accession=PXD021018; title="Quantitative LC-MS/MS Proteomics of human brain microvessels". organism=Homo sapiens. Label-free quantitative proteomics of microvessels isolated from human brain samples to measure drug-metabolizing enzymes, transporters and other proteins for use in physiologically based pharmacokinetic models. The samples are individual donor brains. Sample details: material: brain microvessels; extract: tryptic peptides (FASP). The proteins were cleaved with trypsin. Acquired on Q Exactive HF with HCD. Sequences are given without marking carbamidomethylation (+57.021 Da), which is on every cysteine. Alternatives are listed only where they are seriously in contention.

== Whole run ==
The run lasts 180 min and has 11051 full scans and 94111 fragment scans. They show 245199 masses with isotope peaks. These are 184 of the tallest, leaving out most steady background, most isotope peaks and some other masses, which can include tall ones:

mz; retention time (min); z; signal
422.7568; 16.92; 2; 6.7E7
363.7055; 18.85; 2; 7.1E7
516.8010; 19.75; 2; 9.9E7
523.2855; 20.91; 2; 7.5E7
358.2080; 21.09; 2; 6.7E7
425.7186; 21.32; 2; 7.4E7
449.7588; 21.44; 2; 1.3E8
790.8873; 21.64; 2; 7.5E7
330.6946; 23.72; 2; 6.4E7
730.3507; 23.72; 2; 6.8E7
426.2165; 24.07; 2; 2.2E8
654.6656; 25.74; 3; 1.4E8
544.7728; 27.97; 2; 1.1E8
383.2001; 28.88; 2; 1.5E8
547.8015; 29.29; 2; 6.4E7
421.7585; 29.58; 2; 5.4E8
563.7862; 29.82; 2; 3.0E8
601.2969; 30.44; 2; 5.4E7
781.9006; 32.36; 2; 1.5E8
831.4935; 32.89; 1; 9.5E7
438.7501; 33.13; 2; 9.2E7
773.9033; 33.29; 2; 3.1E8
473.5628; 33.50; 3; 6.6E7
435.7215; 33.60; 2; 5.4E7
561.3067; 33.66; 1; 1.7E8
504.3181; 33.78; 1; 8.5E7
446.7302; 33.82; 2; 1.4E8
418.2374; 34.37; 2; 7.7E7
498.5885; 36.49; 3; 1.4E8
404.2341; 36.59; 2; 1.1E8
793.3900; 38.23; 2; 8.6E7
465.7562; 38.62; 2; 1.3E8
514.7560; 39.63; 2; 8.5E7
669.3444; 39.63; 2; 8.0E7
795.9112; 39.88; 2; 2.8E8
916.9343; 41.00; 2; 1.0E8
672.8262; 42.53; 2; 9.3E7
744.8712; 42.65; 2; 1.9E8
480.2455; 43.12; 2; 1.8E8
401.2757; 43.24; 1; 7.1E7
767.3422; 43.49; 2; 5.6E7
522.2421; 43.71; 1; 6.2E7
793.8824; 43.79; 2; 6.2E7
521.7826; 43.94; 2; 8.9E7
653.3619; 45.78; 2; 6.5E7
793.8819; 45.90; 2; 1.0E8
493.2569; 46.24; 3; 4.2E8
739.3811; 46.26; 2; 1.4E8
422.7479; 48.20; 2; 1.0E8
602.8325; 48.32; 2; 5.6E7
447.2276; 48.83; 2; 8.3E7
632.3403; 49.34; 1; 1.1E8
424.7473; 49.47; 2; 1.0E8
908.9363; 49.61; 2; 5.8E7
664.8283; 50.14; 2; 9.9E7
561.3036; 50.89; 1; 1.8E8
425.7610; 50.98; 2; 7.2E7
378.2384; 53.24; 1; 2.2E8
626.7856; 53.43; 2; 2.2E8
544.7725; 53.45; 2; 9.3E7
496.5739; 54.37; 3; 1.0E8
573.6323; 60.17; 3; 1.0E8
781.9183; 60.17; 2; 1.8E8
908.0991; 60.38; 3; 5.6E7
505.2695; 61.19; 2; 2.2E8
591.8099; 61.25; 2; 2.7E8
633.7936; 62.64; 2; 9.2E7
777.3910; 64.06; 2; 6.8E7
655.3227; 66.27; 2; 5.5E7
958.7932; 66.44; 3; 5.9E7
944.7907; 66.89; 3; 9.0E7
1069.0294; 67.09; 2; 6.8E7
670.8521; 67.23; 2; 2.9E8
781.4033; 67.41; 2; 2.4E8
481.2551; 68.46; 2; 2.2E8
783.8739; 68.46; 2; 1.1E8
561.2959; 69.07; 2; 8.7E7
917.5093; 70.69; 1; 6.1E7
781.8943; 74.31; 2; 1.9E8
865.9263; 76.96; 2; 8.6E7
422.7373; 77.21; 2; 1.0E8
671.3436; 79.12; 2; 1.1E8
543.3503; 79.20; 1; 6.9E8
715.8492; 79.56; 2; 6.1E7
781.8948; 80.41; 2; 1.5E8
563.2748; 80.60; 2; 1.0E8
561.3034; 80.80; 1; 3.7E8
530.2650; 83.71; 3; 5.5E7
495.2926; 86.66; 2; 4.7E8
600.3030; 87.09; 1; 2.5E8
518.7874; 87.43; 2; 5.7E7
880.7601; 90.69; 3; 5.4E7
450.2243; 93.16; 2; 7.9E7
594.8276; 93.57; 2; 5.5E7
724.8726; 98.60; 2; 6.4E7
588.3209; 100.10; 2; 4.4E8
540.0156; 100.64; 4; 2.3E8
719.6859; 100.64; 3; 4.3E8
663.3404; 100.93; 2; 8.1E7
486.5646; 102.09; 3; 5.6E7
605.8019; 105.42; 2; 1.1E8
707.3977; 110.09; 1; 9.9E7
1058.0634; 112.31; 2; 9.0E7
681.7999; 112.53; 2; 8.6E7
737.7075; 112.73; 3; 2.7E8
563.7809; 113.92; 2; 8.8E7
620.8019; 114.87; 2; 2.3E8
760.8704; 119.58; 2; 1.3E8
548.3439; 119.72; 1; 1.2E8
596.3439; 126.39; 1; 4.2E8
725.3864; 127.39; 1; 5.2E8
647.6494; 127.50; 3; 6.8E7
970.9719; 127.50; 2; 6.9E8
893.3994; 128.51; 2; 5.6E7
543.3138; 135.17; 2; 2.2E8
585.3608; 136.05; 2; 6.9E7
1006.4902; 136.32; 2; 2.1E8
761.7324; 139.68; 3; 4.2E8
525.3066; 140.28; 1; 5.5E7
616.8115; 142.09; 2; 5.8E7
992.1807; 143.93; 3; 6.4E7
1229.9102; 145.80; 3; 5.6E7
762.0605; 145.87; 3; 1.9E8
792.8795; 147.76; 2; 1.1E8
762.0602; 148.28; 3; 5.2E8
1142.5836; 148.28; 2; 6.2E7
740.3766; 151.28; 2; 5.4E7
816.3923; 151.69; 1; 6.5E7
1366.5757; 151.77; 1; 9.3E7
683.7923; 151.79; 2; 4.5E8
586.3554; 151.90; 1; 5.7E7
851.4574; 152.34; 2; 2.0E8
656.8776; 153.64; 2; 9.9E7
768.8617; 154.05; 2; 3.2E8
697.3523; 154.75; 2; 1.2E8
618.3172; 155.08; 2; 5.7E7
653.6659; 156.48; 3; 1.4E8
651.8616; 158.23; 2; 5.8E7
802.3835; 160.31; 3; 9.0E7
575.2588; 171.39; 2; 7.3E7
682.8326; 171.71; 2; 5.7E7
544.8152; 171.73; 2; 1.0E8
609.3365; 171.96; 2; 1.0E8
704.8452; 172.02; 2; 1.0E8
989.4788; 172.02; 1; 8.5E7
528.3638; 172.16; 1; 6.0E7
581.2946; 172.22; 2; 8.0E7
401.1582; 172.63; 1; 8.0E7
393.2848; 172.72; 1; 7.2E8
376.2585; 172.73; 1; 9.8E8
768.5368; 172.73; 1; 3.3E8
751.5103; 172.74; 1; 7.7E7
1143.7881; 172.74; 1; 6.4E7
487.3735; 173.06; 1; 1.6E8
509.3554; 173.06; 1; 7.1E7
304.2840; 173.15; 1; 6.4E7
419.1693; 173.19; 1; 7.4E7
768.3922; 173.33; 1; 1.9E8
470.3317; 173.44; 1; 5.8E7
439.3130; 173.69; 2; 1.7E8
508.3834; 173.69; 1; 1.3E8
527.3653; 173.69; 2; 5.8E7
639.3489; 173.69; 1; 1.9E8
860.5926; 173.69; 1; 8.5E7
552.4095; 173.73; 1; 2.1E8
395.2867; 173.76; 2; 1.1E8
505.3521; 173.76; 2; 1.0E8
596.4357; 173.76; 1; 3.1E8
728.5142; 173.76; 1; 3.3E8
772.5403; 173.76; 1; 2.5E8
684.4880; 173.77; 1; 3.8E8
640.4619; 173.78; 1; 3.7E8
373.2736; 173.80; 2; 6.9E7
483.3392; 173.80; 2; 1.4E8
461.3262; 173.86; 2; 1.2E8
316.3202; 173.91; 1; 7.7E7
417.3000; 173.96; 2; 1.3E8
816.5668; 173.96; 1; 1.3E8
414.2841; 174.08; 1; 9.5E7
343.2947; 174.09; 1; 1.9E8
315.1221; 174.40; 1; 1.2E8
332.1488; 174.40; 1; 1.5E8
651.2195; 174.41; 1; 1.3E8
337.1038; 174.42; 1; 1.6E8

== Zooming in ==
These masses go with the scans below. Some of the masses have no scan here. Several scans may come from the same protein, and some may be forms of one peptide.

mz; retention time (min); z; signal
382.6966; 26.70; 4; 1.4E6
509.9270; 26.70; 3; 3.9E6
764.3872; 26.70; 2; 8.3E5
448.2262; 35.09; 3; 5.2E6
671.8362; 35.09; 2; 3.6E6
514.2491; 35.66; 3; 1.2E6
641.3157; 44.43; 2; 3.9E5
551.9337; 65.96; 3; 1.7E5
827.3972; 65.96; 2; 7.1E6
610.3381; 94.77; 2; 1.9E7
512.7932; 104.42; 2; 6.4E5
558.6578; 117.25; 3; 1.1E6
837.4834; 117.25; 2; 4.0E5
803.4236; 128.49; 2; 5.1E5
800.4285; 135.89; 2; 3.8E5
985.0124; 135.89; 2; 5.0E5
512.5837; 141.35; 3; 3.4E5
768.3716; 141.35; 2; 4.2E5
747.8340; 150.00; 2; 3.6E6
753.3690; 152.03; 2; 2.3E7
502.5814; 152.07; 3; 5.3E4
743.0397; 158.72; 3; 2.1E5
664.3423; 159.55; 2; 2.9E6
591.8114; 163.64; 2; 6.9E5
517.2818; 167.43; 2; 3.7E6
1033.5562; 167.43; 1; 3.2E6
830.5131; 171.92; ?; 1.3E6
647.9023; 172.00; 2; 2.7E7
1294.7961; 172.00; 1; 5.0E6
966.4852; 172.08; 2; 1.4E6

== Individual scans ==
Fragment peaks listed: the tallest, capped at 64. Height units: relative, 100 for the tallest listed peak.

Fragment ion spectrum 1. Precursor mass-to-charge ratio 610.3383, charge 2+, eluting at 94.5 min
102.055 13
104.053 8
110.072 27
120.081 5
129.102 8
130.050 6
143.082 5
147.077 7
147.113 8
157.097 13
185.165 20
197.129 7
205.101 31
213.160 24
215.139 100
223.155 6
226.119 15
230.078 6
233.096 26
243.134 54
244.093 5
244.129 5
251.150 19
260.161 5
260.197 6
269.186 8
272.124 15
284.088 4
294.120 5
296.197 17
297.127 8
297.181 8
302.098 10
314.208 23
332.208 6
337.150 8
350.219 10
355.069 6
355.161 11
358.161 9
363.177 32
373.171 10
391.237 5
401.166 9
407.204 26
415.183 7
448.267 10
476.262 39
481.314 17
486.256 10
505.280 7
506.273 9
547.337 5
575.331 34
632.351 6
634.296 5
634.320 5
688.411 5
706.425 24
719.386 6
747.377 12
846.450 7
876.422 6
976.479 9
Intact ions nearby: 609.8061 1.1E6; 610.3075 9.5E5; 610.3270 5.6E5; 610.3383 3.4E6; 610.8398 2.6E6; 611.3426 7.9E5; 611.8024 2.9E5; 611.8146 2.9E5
Call: IEDGVPQHLVL - high
Annotated peaks: 102.055 [E immonium], 110.072 [H immonium], 213.160 [y2-H2O], 215.139 [a2], 243.134 [b2], 272.124 [DGV internal], 284.088 [EDG-H2O internal], 302.098 [EDG internal], 350.219 [HLV internal], 358.161 [b3], 363.177 [PQH internal], 401.166 [EDGV internal], 415.183 [b4], 476.262 [PQHL internal], 481.314 [y4], 486.256 [b9-H2O^2], 575.331 [PQHLV internal], 706.425 [y6], 876.422 [b8]

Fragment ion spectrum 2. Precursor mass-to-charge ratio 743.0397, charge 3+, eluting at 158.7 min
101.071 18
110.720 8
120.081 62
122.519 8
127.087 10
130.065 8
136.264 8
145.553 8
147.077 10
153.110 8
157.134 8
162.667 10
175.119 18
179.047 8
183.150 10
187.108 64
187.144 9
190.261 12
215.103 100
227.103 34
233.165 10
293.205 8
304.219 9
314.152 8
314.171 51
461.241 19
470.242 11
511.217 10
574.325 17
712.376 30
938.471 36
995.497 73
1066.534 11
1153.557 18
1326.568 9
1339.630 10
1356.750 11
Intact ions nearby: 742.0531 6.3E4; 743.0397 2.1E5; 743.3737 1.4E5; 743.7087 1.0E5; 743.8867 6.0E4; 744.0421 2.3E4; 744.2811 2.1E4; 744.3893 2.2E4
Call: DVVFLIDGSQSAGPEFQYVR - high
Annotated peaks: 101.071 [Q immonium], 120.081 [F immonium], 175.119 [y1], 187.108 [a2], 215.103 [b2], 227.103 [PE internal], 314.171 [b3], 461.241 [b4], 574.325 [b5], 712.376 [y5], 938.471 [y7], 995.497 [y8], 1066.534 [y9], 1153.557 [y10]

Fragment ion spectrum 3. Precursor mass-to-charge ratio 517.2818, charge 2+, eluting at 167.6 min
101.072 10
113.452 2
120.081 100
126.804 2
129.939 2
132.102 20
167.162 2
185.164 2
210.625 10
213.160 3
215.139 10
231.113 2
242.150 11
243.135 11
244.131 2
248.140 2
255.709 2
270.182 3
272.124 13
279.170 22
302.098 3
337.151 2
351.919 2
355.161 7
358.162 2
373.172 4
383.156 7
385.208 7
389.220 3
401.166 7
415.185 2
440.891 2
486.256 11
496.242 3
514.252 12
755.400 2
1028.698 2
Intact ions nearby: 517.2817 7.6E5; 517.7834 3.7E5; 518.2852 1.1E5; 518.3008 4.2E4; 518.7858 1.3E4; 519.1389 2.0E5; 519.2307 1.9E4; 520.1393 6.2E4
Call: IEDGVLQFL - high
Annotated peaks: 101.072 [Q immonium], 120.081 [F immonium], 132.102 [y1], 185.164 [VL-CO internal], 213.160 [VL internal], 215.139 [a2], 242.150 [LQ internal], 243.135 [b2], 270.182 [GVL internal], 272.124 [DGV internal], 279.170 [y2], 302.098 [EDG internal], 358.162 [b3], 385.208 [DGVL internal], 389.220 [y3-H2O], 401.166 [EDGV internal], 415.185 [b4], 486.256 [a5], 496.242 [b5-H2O], 514.252 [b5], 755.400 [b7]

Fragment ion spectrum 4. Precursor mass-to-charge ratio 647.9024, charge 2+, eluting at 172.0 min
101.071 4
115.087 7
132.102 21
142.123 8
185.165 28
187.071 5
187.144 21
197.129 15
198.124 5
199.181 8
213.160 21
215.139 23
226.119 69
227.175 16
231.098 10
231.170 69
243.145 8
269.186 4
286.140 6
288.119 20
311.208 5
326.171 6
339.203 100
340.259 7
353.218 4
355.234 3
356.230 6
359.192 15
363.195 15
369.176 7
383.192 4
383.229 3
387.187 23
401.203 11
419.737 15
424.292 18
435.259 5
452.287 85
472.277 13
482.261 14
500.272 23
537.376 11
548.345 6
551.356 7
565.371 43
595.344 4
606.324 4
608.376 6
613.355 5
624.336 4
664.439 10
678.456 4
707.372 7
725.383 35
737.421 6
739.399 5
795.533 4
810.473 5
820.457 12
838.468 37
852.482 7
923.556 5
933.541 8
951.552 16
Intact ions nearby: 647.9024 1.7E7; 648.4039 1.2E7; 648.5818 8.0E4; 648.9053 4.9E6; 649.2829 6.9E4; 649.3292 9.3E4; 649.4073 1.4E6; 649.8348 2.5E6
Call: ITEGVPQLLIVL - high
Annotated peaks: 101.071 [Q immonium], 132.102 [y1], 187.144 [a2], 197.129 [b2-H2O], 213.160 [y2-H2O], 215.139 [b2], 231.170 [y2], 286.140 [EGV internal], 288.119 [TEG internal], 326.171 [b3-H2O], 339.203 [PQL internal], 340.259 [LLI internal], 355.234 [QLL internal], 383.192 [b4-H2O], 387.187 [TEGV internal], 401.203 [b4], 452.287 [PQLL internal], 472.277 [a5], 482.261 [b5-H2O], 500.272 [b5], 565.371 [PQLLI internal], 664.439 [PQLLIV internal], 707.372 [b7-H2O], 725.383 [b7], 795.533 [y7], 810.473 [a8], 820.457 [b8-H2O], 838.468 [b8], 923.556 [a9], 933.541 [b9-H2O], 951.552 [b9]

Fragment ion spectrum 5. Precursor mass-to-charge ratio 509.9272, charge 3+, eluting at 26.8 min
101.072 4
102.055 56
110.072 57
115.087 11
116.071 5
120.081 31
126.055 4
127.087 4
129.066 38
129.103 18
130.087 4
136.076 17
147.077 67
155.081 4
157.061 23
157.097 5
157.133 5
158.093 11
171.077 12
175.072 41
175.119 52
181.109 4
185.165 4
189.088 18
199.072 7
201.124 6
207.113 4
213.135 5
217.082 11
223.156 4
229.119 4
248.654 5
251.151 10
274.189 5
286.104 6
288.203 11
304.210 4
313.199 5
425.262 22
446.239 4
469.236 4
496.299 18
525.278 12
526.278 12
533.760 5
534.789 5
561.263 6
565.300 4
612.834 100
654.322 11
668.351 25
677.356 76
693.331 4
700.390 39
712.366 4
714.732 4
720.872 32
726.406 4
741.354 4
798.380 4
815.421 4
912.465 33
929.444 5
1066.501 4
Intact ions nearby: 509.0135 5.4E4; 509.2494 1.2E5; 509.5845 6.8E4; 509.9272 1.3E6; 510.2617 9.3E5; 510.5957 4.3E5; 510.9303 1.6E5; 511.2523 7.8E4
Call: SSEGVRPDGFAHIR - high
Annotated peaks: 102.055 [E immonium], 110.072 [H immonium], 120.081 [F immonium], 129.103 [GV-CO internal], 147.077 [a2], 157.061 [b2-H2O], 157.097 [GV internal], 158.093 [y1-NH3], 175.072 [b2], 175.119 [y1], 189.088 [SE-CO internal], 199.072 [SE-H2O internal], 213.135 [y3^2], 217.082 [SE internal], 223.156 [HI-CO internal], 248.654 [y4^2], 251.151 [HI internal], 286.104 [b3-H2O], 288.203 [y2], 313.199 [GVR internal], 425.262 [y3], 496.299 [y4], 526.278 [y9-NH3^2], 534.789 [y9^2], 612.834 [y11^2], 668.351 [y12-H2O^2], 677.356 [y12^2], 700.390 [y6], 720.872 [y13^2], 815.421 [y7], 912.465 [y8]

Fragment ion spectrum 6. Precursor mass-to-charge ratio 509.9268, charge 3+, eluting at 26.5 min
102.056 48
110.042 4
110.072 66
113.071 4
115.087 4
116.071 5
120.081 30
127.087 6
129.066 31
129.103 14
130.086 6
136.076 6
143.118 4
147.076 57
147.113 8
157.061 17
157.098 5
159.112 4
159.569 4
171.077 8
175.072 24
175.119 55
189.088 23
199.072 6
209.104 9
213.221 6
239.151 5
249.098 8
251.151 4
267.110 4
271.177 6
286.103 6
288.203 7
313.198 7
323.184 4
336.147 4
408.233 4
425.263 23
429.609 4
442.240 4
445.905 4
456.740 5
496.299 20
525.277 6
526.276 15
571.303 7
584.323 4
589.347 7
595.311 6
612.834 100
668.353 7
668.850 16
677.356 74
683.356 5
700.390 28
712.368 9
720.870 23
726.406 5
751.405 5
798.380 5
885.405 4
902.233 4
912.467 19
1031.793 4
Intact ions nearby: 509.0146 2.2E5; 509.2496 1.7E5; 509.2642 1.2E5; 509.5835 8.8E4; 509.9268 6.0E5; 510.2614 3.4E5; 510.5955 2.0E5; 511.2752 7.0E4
The same precursor as scan 5 and at about the same time. Recurring here: scan 5's y2, y3, y4, y6, y8, y11^2, y12^2 and y13^2.
Call: SSEGVRPDGFAHIR - high
Annotated peaks: 102.056 [E immonium], 110.072 [H immonium], 120.081 [F immonium], 129.103 [GV-CO internal], 147.076 [a2], 157.061 [b2-H2O], 157.098 [GV internal], 175.072 [b2], 175.119 [y1], 209.104 [AH internal], 251.151 [HI internal], 271.177 [y2-NH3], 286.103 [b3-H2O], 288.203 [y2], 313.198 [GVR internal], 408.233 [y3-NH3], 425.263 [y3], 442.240 [EGVR internal], 456.740 [y8^2], 496.299 [y4], 526.276 [y9-NH3^2], 584.323 [y10^2], 612.834 [y11^2], 668.353 [y12-H2O^2], 677.356 [y12^2], 683.356 [y6-NH3], 700.390 [y6], 720.870 [y13^2], 885.405 [b9], 912.467 [y8]

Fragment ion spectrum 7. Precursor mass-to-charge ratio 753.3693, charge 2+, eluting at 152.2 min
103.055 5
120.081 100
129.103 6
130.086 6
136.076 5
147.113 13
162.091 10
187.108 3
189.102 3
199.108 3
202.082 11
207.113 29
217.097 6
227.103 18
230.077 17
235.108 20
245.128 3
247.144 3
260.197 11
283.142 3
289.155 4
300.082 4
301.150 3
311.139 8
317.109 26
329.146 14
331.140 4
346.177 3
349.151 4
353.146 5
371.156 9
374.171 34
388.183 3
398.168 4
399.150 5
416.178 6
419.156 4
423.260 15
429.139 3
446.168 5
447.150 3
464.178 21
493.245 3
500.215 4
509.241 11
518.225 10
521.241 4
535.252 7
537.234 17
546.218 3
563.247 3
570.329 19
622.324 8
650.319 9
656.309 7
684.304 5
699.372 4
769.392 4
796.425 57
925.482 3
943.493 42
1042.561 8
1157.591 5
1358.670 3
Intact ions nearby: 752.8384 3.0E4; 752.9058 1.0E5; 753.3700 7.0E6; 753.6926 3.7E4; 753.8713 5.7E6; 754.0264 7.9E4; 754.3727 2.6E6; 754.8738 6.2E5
Call: FSNDVFPEFYLK - high
Annotated peaks: 120.081 [F immonium], 129.103 [y1-H2O], 130.086 [y1-NH3], 136.076 [Y immonium], 147.113 [y1], 199.108 [PE-CO internal], 202.082 [SN internal], 207.113 [a2], 217.097 [b2-H2O], 227.103 [PE internal], 230.077 [ND internal], 235.108 [b2], 245.128 [FP internal], 247.144 [VF internal], 260.197 [y2], 283.142 [FY-CO internal], 311.139 [FY internal], 317.109 [SND internal], 329.146 [NDV internal], 331.140 [b3-H2O], 349.151 [b3], 374.171 [FPE internal], 416.178 [SNDV internal], 423.260 [y3], 446.168 [b4-H2O], 447.150 [b4-NH3], 464.178 [b4], 521.241 [FPEF internal], 535.252 [a5], 537.234 [PEFY internal], 546.218 [b5-NH3], 563.247 [b5], 570.329 [y4], 650.319 [PEFYL internal], 699.372 [y5], 796.425 [y6], 925.482 [y7-H2O], 943.493 [y7], 1042.561 [y8], 1157.591 [y9], 1358.670 [y11]

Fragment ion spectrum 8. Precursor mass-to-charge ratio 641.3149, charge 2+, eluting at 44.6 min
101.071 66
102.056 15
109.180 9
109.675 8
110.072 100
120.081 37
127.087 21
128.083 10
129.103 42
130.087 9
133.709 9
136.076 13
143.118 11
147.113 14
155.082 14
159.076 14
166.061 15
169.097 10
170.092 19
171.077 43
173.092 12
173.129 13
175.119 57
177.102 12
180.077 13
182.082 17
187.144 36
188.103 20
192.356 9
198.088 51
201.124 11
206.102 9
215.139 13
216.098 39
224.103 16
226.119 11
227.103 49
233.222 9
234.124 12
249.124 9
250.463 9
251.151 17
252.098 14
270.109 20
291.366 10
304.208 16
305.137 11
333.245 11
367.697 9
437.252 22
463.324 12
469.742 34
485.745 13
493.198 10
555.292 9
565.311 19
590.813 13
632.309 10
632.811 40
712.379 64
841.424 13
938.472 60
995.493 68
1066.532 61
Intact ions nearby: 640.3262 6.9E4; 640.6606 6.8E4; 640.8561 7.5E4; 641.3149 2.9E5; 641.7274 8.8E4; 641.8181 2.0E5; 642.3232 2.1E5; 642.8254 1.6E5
Relative to scan 2, the neutral mass is about 945.48 Da lighter. Shared peaks include scan 2's y1, y5, y7, y8 and y9.
Call: QSAGPEFQYVR - high
Annotated peaks: 101.071 [a1], 102.056 [E immonium], 120.081 [F immonium], 127.087 [GP-CO internal], 136.076 [Y immonium], 155.082 [GP internal], 159.076 [SA internal], 175.119 [y1], 188.103 [a2], 198.088 [b2-H2O], 216.098 [b2], 226.119 [AGP internal], 227.103 [PE internal], 270.109 [b3-NH3], 437.252 [y3], 469.742 [y7^2], 565.311 [y4], 632.309 [prec-H2O^2], 712.379 [y5], 841.424 [y6], 938.472 [y7], 995.493 [y8], 1066.532 [y9]

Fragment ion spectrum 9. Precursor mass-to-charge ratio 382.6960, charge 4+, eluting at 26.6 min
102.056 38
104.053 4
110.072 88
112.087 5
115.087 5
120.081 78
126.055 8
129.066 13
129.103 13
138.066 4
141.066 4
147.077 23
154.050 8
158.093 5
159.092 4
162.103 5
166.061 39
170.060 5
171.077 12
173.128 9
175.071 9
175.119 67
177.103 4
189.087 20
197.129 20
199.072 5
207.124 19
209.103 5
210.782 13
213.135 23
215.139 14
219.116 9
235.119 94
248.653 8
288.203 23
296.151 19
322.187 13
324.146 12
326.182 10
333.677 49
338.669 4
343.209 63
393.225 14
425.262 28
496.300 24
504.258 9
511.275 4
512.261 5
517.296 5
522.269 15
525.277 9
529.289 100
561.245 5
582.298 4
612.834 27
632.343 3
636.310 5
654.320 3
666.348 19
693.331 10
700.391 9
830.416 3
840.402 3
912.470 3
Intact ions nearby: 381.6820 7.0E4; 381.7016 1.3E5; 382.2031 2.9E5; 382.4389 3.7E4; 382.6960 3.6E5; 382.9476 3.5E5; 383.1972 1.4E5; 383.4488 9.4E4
Same neutral mass as scan 6, in a different charge state and at about the same time. The peaks in common include that scan's b2, y1, y2, y3, y4, y6, y8 and y11^2.
Call: SSEGVRPDGFAHIR - high
Annotated peaks: 102.056 [E immonium], 110.072 [H immonium], 112.087 [R-NH3 immonium], 120.081 [F immonium], 147.077 [a2], 158.093 [y1-NH3], 175.071 [b2], 175.119 [y1], 213.135 [y3^2], 248.653 [y4^2], 288.203 [y2], 322.187 [y5^2], 425.262 [y3], 496.300 [y4], 612.834 [y11^2], 700.391 [y6], 912.470 [y8]

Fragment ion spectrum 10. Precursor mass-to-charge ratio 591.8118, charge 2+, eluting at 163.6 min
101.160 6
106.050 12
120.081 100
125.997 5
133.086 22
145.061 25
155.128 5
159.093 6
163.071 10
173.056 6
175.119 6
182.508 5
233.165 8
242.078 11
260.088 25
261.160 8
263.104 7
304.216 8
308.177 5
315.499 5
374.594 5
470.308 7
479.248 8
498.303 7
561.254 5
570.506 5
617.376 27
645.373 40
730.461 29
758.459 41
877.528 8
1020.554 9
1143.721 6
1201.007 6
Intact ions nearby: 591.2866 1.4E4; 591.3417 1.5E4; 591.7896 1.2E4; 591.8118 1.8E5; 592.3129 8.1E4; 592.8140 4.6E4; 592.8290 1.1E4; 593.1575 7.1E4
Call: RDILFLFDGS - high
Annotated peaks: 106.050 [y1], 120.081 [F immonium], 145.061 [y2-H2O], 163.071 [y2], 173.056 [DG internal], 233.165 [LF-CO internal], 260.088 [y3-H2O], 261.160 [LF internal], 263.104 [FD internal], 470.308 [a4], 498.303 [b4], 617.376 [a5], 645.373 [b5], 730.461 [a6], 758.459 [b6], 1020.554 [b8]

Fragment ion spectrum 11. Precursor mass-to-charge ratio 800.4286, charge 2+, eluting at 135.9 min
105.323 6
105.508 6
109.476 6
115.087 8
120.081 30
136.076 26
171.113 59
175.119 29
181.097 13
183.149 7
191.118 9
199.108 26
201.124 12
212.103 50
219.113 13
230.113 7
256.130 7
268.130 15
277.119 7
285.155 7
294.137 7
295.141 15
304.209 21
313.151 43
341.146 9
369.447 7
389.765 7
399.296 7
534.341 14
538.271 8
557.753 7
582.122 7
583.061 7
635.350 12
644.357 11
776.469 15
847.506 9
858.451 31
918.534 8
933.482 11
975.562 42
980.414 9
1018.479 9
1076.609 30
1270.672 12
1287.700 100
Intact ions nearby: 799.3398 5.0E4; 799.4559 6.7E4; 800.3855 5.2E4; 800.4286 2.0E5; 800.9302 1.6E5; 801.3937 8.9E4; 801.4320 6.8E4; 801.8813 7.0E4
Call: GGPTPNTGAALEFVLR - high
Annotated peaks: 120.081 [F immonium], 171.113 [PT-CO internal], 175.119 [y1], 181.097 [PT-H2O internal], 199.108 [PT internal], 212.103 [b3], 230.113 [TGA internal], 256.130 [GPT internal], 277.119 [EF internal], 285.155 [a4], 295.141 [b4-H2O], 313.151 [b4], 534.341 [y4], 635.350 [y12-H2O^2], 644.357 [y12^2], 776.469 [y6], 847.506 [y7], 918.534 [y8], 975.562 [y9], 1076.609 [y10], 1270.672 [y12-NH3], 1287.700 [y12]

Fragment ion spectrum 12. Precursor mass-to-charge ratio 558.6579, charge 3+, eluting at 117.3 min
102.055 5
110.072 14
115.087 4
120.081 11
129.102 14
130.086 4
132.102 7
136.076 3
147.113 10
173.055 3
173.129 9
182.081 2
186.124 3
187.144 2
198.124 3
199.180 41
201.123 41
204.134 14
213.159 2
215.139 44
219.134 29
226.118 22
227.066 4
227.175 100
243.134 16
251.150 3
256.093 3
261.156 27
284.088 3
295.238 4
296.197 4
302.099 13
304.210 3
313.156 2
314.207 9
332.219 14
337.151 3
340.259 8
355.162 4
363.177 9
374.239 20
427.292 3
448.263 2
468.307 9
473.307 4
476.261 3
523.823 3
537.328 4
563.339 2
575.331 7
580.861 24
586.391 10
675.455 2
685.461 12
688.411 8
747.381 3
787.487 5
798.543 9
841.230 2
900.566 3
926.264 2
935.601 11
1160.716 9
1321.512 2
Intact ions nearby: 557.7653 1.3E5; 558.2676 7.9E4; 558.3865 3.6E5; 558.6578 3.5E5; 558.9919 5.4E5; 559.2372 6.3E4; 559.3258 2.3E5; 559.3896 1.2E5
Against scan 1, the neutral mass is about 454.29 Da heavier. Recurring here: that scan's b2. Shifted by that mass: scan 1's y4 to 935.601 (y9 here), y6 to 1160.716 (y11 here).
Call: IEDGVPQHLVLVLGGK - high
Annotated peaks: 102.055 [E immonium], 110.072 [H immonium], 129.102 [y1-H2O], 130.086 [y1-NH3], 147.113 [y1], 186.124 [y2-H2O], 204.134 [y2], 215.139 [a2], 243.134 [b2], 261.156 [y3], 284.088 [EDG-H2O internal], 302.099 [EDG internal], 363.177 [PQH internal], 374.239 [y4], 468.307 [y9^2], 473.307 [y5], 476.261 [PQHL internal], 523.823 [y10-NH3^2], 575.331 [PQHLV internal], 580.861 [y11^2], 586.391 [y6], 685.461 [y7], 688.411 [PQHLVL internal], 798.543 [y8], 935.601 [y9], 1160.716 [y11]

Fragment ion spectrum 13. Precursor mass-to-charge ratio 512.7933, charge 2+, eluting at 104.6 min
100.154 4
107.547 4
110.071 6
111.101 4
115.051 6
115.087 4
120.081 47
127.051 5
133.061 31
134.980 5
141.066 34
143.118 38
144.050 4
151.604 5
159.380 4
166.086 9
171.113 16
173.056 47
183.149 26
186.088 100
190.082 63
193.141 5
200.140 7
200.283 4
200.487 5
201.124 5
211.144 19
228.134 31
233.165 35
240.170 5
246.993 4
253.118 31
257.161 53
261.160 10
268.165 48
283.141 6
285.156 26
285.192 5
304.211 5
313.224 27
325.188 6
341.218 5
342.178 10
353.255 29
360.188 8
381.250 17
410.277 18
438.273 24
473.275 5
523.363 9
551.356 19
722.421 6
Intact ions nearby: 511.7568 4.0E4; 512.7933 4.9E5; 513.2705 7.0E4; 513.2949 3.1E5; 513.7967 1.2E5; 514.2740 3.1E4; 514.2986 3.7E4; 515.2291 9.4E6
Call: GGAVPIGIGIGN - high
Annotated peaks: 115.051 [b2], 133.061 [y1], 173.056 [y2-NH3], 186.088 [b3], 190.082 [y2], 228.134 [GAV internal], 257.161 [a4], 268.165 [AVP internal], 285.156 [b4], 325.188 [GAVP internal], 341.218 [IGIG internal], 342.178 [y4-H2O], 360.188 [y4], 381.250 [AVPI internal], 438.273 [PIGIG internal], 473.275 [y5], 551.356 [PIGIGI internal], 722.421 [b9]

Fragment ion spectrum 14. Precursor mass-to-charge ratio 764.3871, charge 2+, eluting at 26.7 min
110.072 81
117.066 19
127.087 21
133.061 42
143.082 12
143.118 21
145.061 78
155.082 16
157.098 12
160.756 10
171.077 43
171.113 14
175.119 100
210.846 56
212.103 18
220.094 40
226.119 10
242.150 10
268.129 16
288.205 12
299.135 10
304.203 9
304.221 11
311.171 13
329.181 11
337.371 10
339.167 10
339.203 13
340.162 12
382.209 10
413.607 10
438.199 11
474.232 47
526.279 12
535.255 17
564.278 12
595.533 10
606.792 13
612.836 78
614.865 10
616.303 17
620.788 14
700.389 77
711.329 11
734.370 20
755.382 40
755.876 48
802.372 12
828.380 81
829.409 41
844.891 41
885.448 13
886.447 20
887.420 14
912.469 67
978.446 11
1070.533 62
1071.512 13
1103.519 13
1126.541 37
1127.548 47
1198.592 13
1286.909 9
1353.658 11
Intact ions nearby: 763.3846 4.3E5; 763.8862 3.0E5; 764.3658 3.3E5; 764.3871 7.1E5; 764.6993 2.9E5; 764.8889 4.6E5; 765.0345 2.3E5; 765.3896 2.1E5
The same neutral mass as scan 5, in a different charge state and at about the same time. Recurring here: scan 5's y1, y2, y6, y8 and y11^2.
Call: SSEGVRPDGFAHIR - fairly high
Annotated peaks: 110.072 [H immonium], 175.119 [y1], 288.205 [y2], 526.279 [y9-NH3^2], 612.836 [y11^2], 616.303 [b6], 620.788 [b12^2], 700.389 [y6], 755.382 [prec-H2O^2], 755.876 [prec-NH3^2], 828.380 [b8], 912.469 [y8], 1103.519 [b11], 1353.658 [b13]

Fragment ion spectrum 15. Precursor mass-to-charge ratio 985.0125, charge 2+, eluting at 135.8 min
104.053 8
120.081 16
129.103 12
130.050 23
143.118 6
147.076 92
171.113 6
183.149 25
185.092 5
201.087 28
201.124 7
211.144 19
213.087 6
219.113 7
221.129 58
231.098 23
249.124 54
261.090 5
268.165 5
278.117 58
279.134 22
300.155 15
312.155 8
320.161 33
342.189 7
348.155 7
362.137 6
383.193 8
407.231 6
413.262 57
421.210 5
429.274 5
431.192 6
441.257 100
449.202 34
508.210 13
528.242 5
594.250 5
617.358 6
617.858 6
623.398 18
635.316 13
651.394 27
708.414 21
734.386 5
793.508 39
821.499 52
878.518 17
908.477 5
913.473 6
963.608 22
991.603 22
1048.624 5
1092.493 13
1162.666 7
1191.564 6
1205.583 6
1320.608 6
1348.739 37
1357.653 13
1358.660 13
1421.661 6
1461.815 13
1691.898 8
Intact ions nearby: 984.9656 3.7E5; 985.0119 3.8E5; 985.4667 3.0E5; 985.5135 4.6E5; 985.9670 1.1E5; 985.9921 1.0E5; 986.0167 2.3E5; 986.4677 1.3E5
Call: RGGAVPIGIGIGNADITEMQ - high
Annotated peaks: 104.053 [M immonium], 130.050 [y1-NH3], 143.118 [AV-CO internal], 147.076 [y1], 171.113 [AV internal], 183.149 [PI-CO internal], 211.144 [PI internal], 213.087 [TE-H2O internal], 231.098 [TE internal], 261.090 [y2-NH3], 268.165 [AVP internal], 278.117 [y2], 300.155 [ADI internal], 342.189 [b4], 362.137 [TEM internal], 413.262 [a5], 441.257 [b5], 508.210 [y4], 617.358 [b14^2], 617.858 [b14^2 iso1], 623.398 [a7], 651.394 [b7], 708.414 [b8], 793.508 [a9], 821.499 [b9], 878.518 [b10], 963.608 [a11], 991.603 [b11], 1048.624 [b12], 1162.666 [b13], 1348.739 [b15], 1461.815 [b16], 1691.898 [b18]

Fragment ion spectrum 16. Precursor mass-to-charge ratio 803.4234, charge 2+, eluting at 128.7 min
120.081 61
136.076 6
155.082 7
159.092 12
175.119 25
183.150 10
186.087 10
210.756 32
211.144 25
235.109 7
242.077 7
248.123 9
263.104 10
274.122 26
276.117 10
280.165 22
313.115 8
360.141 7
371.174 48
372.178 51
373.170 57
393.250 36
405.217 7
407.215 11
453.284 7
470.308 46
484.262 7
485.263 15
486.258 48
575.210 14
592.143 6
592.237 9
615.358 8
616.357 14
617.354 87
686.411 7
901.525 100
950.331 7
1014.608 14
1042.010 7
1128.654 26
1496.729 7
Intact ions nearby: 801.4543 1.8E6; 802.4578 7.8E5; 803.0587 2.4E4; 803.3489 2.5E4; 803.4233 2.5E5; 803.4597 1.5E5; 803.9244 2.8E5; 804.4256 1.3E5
Call: FDGSANLVGQFPVVR - fairly high
Annotated peaks: 120.081 [F immonium], 175.119 [y1], 235.109 [a2], 263.104 [b2], 453.284 [y4-NH3], 470.308 [y4], 575.210 [b6-NH3], 592.237 [b6], 901.525 [y8], 1014.608 [y9], 1128.654 [y10]

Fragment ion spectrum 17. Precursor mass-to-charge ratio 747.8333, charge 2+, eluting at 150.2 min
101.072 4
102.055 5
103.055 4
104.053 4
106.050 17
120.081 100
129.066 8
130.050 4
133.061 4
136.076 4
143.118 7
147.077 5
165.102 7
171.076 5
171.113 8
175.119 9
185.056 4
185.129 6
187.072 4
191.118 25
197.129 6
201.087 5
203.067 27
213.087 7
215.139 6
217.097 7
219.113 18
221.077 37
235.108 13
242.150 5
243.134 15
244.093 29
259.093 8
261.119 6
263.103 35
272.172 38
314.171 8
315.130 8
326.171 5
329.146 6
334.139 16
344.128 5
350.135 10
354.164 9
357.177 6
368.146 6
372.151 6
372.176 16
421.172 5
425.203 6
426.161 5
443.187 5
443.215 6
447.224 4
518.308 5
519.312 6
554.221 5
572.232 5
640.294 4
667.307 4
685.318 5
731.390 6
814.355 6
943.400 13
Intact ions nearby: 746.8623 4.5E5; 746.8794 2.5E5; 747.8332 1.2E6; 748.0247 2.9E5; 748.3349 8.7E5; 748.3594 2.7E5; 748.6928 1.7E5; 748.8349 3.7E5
Call: GADQAELEEIAFDS - high
Annotated peaks: 101.072 [a2], 102.055 [E immonium], 106.050 [y1], 120.081 [F immonium], 129.066 [b2], 185.129 [IA internal], 187.072 [AD internal], 191.118 [AF-CO internal], 201.087 [AE internal], 203.067 [y2-H2O], 215.139 [EL-CO internal], 219.113 [AF internal], 221.077 [y2], 235.108 [FD-CO internal], 243.134 [EL internal], 244.093 [b3], 259.093 [EE internal], 263.103 [FD internal], 314.171 [AEL internal], 315.130 [ADQ internal], 329.146 [QAE internal], 334.139 [AFD internal], 350.135 [y3-H2O], 354.164 [ELE-H2O internal], 368.146 [y3], 372.151 [b4], 372.176 [ELE internal], 421.172 [y4-H2O], 426.161 [b5-NH3], 443.187 [b5], 443.215 [AELE internal], 447.224 [IAFD internal], 554.221 [b6-H2O], 572.232 [b6], 667.307 [b7-H2O], 685.318 [b7], 814.355 [b8], 943.400 [b9]

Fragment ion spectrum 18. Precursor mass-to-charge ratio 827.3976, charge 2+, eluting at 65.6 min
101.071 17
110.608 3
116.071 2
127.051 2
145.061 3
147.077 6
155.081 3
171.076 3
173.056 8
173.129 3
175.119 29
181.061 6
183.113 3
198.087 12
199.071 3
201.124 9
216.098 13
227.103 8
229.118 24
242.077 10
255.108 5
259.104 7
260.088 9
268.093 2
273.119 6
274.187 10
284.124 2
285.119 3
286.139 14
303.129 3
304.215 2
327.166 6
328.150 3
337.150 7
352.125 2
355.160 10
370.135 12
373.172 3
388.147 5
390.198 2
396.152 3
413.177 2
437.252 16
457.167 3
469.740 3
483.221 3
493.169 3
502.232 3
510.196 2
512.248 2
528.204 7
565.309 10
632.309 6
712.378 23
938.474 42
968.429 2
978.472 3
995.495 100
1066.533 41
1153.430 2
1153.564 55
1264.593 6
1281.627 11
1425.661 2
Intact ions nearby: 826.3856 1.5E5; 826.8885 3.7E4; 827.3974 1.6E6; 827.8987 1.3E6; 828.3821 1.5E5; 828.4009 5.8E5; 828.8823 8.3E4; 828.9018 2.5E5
Compared with scan 8, the neutral mass is about 372.17 Da heavier. Recurring here: scan 8's y1, y3, y4, y5, y7, y7^2, y8 and y9.
Call: IDGSQSAGPEFQYVR - high
Annotated peaks: 101.071 [Q immonium], 127.051 [GS-H2O internal], 145.061 [GS internal], 155.081 [GP internal], 173.056 [DG internal], 175.119 [y1], 198.087 [SQ-H2O internal], 201.124 [a2], 216.098 [SQ internal], 227.103 [PE internal], 229.118 [b2], 242.077 [DGS-H2O internal], 255.108 [GSQ-H2O internal], 260.088 [DGS internal], 273.119 [GSQ internal], 274.187 [y2], 284.124 [GPE internal], 285.119 [SQS-H2O internal], 286.139 [b3], 303.129 [SQS internal], 355.160 [b4-H2O], 373.172 [b4], 388.147 [DGSQ internal], 437.252 [y3], 469.740 [y7^2], 483.221 [b5-H2O], 502.232 [PEFQ internal], 565.309 [y4], 632.309 [y11-H2O^2], 712.378 [y5], 938.474 [y7], 978.472 [y8-NH3], 995.495 [y8], 1066.533 [y9], 1153.564 [y10], 1264.593 [y11-NH3], 1281.627 [y11]

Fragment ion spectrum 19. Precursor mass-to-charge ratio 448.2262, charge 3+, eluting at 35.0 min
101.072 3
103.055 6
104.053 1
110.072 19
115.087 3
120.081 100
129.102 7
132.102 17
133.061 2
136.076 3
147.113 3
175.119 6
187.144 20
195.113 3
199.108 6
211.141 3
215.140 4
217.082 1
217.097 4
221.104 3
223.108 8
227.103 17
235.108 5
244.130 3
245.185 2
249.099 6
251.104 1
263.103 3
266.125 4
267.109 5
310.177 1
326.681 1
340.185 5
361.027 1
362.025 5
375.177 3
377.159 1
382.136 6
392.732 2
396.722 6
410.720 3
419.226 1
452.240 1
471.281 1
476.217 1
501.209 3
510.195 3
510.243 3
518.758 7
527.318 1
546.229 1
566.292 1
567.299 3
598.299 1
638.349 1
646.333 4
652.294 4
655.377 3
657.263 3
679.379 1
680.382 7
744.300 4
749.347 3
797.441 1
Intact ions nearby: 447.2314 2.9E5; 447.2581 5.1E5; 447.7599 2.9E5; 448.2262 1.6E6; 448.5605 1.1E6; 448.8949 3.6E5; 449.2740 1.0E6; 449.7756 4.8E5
Call: FDEHQSKPEIL - fairly high
Annotated peaks: 101.072 [Q immonium], 110.072 [H immonium], 120.081 [F immonium], 132.102 [y1], 199.108 [PE-CO internal], 227.103 [PE internal], 235.108 [a2], 245.185 [y2], 249.099 [EH-H2O internal], 263.103 [b2], 266.125 [HQ internal], 267.109 [EH internal], 340.185 [PEI internal], 382.136 [DEH internal], 471.281 [y4], 476.217 [b8-H2O^2], 510.195 [DEHQ internal], 598.299 [y10^2], 657.263 [b5], 744.300 [b6], 797.441 [y7-NH3]

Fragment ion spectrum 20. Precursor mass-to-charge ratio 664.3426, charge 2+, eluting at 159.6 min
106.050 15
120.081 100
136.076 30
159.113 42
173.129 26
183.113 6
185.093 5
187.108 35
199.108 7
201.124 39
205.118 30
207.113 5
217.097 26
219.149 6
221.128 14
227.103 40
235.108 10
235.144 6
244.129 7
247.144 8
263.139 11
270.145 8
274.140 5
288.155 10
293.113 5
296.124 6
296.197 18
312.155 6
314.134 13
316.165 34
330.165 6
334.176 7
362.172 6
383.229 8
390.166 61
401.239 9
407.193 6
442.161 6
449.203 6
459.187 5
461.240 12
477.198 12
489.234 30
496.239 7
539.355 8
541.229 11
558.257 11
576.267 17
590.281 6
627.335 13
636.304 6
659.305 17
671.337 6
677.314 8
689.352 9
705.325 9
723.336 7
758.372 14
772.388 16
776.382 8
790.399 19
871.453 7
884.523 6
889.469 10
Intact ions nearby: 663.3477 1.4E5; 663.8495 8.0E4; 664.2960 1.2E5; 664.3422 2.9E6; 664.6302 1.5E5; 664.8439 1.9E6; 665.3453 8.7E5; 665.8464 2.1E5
Call: ISLSPEYVFSVS - high
Annotated peaks: 106.050 [y1], 120.081 [F immonium], 136.076 [Y immonium], 173.129 [a2], 183.113 [b2-H2O], 185.093 [SP internal], 187.108 [y2-H2O], 199.108 [PE-CO internal], 201.124 [b2], 205.118 [y2], 207.113 [FS-CO internal], 217.097 [FS-H2O internal], 219.149 [VF-CO internal], 227.103 [PE internal], 235.108 [FS internal], 235.144 [YV-CO internal], 247.144 [VF internal], 263.139 [YV internal], 270.145 [SLS-H2O internal], 274.140 [y3-H2O], 288.155 [SLS internal], 293.113 [EY internal], 296.124 [SPE-H2O internal], 296.197 [b3-H2O], 314.134 [SPE internal], 316.165 [VFS-H2O internal], 334.176 [VFS internal], 383.229 [b4-H2O], 390.166 [PEY internal], 401.239 [b4], 477.198 [SPEY internal], 489.234 [PEYV internal], 627.335 [b6], 636.304 [PEYVF internal], 723.336 [PEYVFS internal], 772.388 [b7-H2O], 790.399 [b7], 871.453 [b8-H2O], 889.469 [b8]

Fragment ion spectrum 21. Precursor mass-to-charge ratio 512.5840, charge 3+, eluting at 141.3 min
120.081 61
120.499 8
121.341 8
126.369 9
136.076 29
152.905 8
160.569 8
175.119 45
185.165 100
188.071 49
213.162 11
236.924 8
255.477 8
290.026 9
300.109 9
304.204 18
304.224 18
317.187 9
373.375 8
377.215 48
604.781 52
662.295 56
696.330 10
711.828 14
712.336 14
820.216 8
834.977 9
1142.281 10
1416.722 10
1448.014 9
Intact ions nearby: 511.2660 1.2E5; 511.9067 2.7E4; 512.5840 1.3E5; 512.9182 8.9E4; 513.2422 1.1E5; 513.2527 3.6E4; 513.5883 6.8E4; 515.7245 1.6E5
Call: LVDYLDVGFDTTR, carrying a sodium ion in place of a proton (+21.982 Da) at an undetermined site - fairly high
Annotated peaks: 120.081 [F immonium], 136.076 [Y immonium], 175.119 [y1], 185.165 [a2], 213.162 [b2], 377.215 [y3], 604.781 [y10^2], 662.295 [y11^2], 696.330 [y6], 711.828 [y12^2], 712.336 [y12^2 iso1]

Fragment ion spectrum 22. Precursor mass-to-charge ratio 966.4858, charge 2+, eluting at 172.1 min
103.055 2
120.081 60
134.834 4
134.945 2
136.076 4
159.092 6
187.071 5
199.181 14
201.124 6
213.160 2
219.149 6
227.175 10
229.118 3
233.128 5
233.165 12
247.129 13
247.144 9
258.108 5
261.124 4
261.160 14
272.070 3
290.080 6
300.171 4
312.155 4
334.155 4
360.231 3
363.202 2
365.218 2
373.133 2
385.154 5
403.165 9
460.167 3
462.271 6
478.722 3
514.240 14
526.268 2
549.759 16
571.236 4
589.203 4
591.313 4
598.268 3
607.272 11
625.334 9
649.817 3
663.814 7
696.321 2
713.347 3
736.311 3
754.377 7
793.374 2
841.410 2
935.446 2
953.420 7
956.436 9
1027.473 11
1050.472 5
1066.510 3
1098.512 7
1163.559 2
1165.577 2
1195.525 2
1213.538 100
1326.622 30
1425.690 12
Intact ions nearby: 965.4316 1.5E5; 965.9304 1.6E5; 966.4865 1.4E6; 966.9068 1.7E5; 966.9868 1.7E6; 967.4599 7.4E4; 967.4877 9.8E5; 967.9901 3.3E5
Call: YPPPAVESDAADIVFLID - fairly high; PYPPAVESDAADIVFLID - very low
The order of two neighbouring residues is in doubt.
Annotated peaks (best match): 120.081 [F immonium], 136.076 [Y immonium], 187.071 [DA internal], 199.181 [LI-CO internal], 213.160 [IV internal], 219.149 [VF-CO internal], 227.175 [LI internal], 229.118 [y2-H2O], 233.128 [a2], 233.165 [FL-CO internal], 247.129 [y2], 247.144 [VF internal], 258.108 [DAA internal], 261.124 [b2], 261.160 [FL internal], 360.231 [IVF internal], 363.202 [PPPA internal], 365.218 [PPAV internal], 373.133 [DAAD internal], 462.271 [PPPAV internal], 526.268 [b5], 591.313 [PPPAVE internal], 625.334 [b6], 754.377 [b7], 841.410 [b8], 956.436 [b9], 1027.473 [b10], 1098.512 [b11], 1195.525 [b12-H2O], 1213.538 [b12], 1326.622 [b13], 1425.690 [b14]

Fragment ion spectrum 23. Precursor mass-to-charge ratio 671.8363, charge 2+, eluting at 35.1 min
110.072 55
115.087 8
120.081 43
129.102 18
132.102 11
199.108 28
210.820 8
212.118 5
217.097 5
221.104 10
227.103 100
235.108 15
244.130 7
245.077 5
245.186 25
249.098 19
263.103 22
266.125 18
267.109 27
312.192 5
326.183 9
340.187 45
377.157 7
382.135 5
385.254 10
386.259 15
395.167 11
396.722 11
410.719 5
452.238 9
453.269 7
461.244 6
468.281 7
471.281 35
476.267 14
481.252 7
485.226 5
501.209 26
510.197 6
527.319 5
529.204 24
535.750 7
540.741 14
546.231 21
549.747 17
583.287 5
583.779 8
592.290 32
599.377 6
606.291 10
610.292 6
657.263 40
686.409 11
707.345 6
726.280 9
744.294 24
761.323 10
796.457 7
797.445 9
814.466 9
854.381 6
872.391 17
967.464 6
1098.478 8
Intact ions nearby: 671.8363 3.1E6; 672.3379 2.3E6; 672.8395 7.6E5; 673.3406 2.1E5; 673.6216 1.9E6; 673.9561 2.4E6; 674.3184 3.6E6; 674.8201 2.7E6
The same neutral mass as scan 19, at another charge and at about the same time. The peaks in common include scan 19's b2, b5, b6, y1, y2 and y4.
Call: FDEHQSKPEIL - high
Annotated peaks: 110.072 [H immonium], 120.081 [F immonium], 132.102 [y1], 199.108 [PE-CO internal], 227.103 [PE internal], 235.108 [a2], 245.077 [DE internal], 245.186 [y2], 249.098 [EH-H2O internal], 263.103 [b2], 266.125 [HQ internal], 267.109 [EH internal], 340.187 [PEI internal], 377.157 [EHQ-H2O internal], 382.135 [DEH internal], 395.167 [EHQ internal], 453.269 [y4-H2O], 468.281 [KPEI internal], 471.281 [y4], 476.267 [y8^2], 481.252 [HQSK internal], 485.226 [b8^2], 501.209 [a4], 510.197 [DEHQ internal], 529.204 [b4], 540.741 [b9-H2O^2], 549.747 [b9^2], 599.377 [y5], 606.291 [b10^2], 657.263 [b5], 686.409 [y6], 726.280 [b6-H2O], 744.294 [b6], 796.457 [y7-H2O], 797.445 [y7-NH3], 814.466 [y7], 854.381 [b7-H2O], 872.391 [b7], 1098.478 [b9]

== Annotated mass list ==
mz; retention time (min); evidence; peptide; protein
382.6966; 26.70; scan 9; SSEGVRPDGFAHIR; COL6A3
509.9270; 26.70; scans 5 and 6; SSEGVRPDGFAHIR; COL6A3
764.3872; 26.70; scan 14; SSEGVRPDGFAHIR; COL6A3
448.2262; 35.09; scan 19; FDEHQSKPEIL; COL6A3
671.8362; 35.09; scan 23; FDEHQSKPEIL; COL6A3
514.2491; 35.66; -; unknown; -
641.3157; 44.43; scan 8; QSAGPEFQYVR; COL6A3
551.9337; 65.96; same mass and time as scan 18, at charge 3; IDGSQSAGPEFQYVR; COL6A3
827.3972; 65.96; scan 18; IDGSQSAGPEFQYVR; COL6A3
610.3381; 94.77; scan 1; IEDGVPQHLVL; COL6A3
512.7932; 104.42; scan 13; GGAVPIGIGIGN; COL6A3
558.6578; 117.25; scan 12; IEDGVPQHLVLVLGGK; COL6A3
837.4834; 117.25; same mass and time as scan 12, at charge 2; IEDGVPQHLVLVLGGK; COL6A3
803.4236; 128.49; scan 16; FDGSANLVGQFPVVR; COL6A3
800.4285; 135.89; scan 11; GGPTPNTGAALEFVLR; COL6A3
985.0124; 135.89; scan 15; RGGAVPIGIGIGNADITEMQ; COL6A3
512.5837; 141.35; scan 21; LVDYLDVGFDTTR and a sodium ion in place of a proton (+21.982 Da), position not fixed by the fragments; COL6A3
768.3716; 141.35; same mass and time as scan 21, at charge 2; LVDYLDVGFDTTR with a sodium ion in place of a proton (+21.982 Da); the site is not settled; COL6A3
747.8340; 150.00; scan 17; GADQAELEEIAFDS; COL6A3
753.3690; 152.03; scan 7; FSNDVFPEFYLK; COL6A3
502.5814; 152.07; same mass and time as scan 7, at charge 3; FSNDVFPEFYLK; COL6A3
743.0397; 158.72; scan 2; DVVFLIDGSQSAGPEFQYVR; COL6A3
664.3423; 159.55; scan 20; ISLSPEYVFSVS; COL6A3
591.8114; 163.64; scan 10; RDILFLFDGS; COL6A3
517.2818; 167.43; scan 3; IEDGVLQFL; COL6A3
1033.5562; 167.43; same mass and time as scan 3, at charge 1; IEDGVLQFL; COL6A3
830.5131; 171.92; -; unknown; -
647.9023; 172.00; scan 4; ITEGVPQLLIVL; COL6A3
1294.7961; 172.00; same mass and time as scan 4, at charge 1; ITEGVPQLLIVL; COL6A3
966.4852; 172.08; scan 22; YPPPAVESDAADIVFLID; COL6A3

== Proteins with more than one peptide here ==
- Scans 1, 2, 3, 4, 5, 6, 7, 8, 9, 10, 11, 12, 13, 14, 15, 16, 17, 18, 19, 20, 21, 22 and 23: 19 peptides of Collagen alpha-3(VI) chain (COL6A3, P12111). These scans cover residues 586-599, 836-856, 890-900, 936-944, 1102-1117, 1128-1139, 1157-1176, 1233-1252, 1258-1270, 1381-1392, 1425-1456, 1480-1491 and 1536-1551 of its 3177 residues.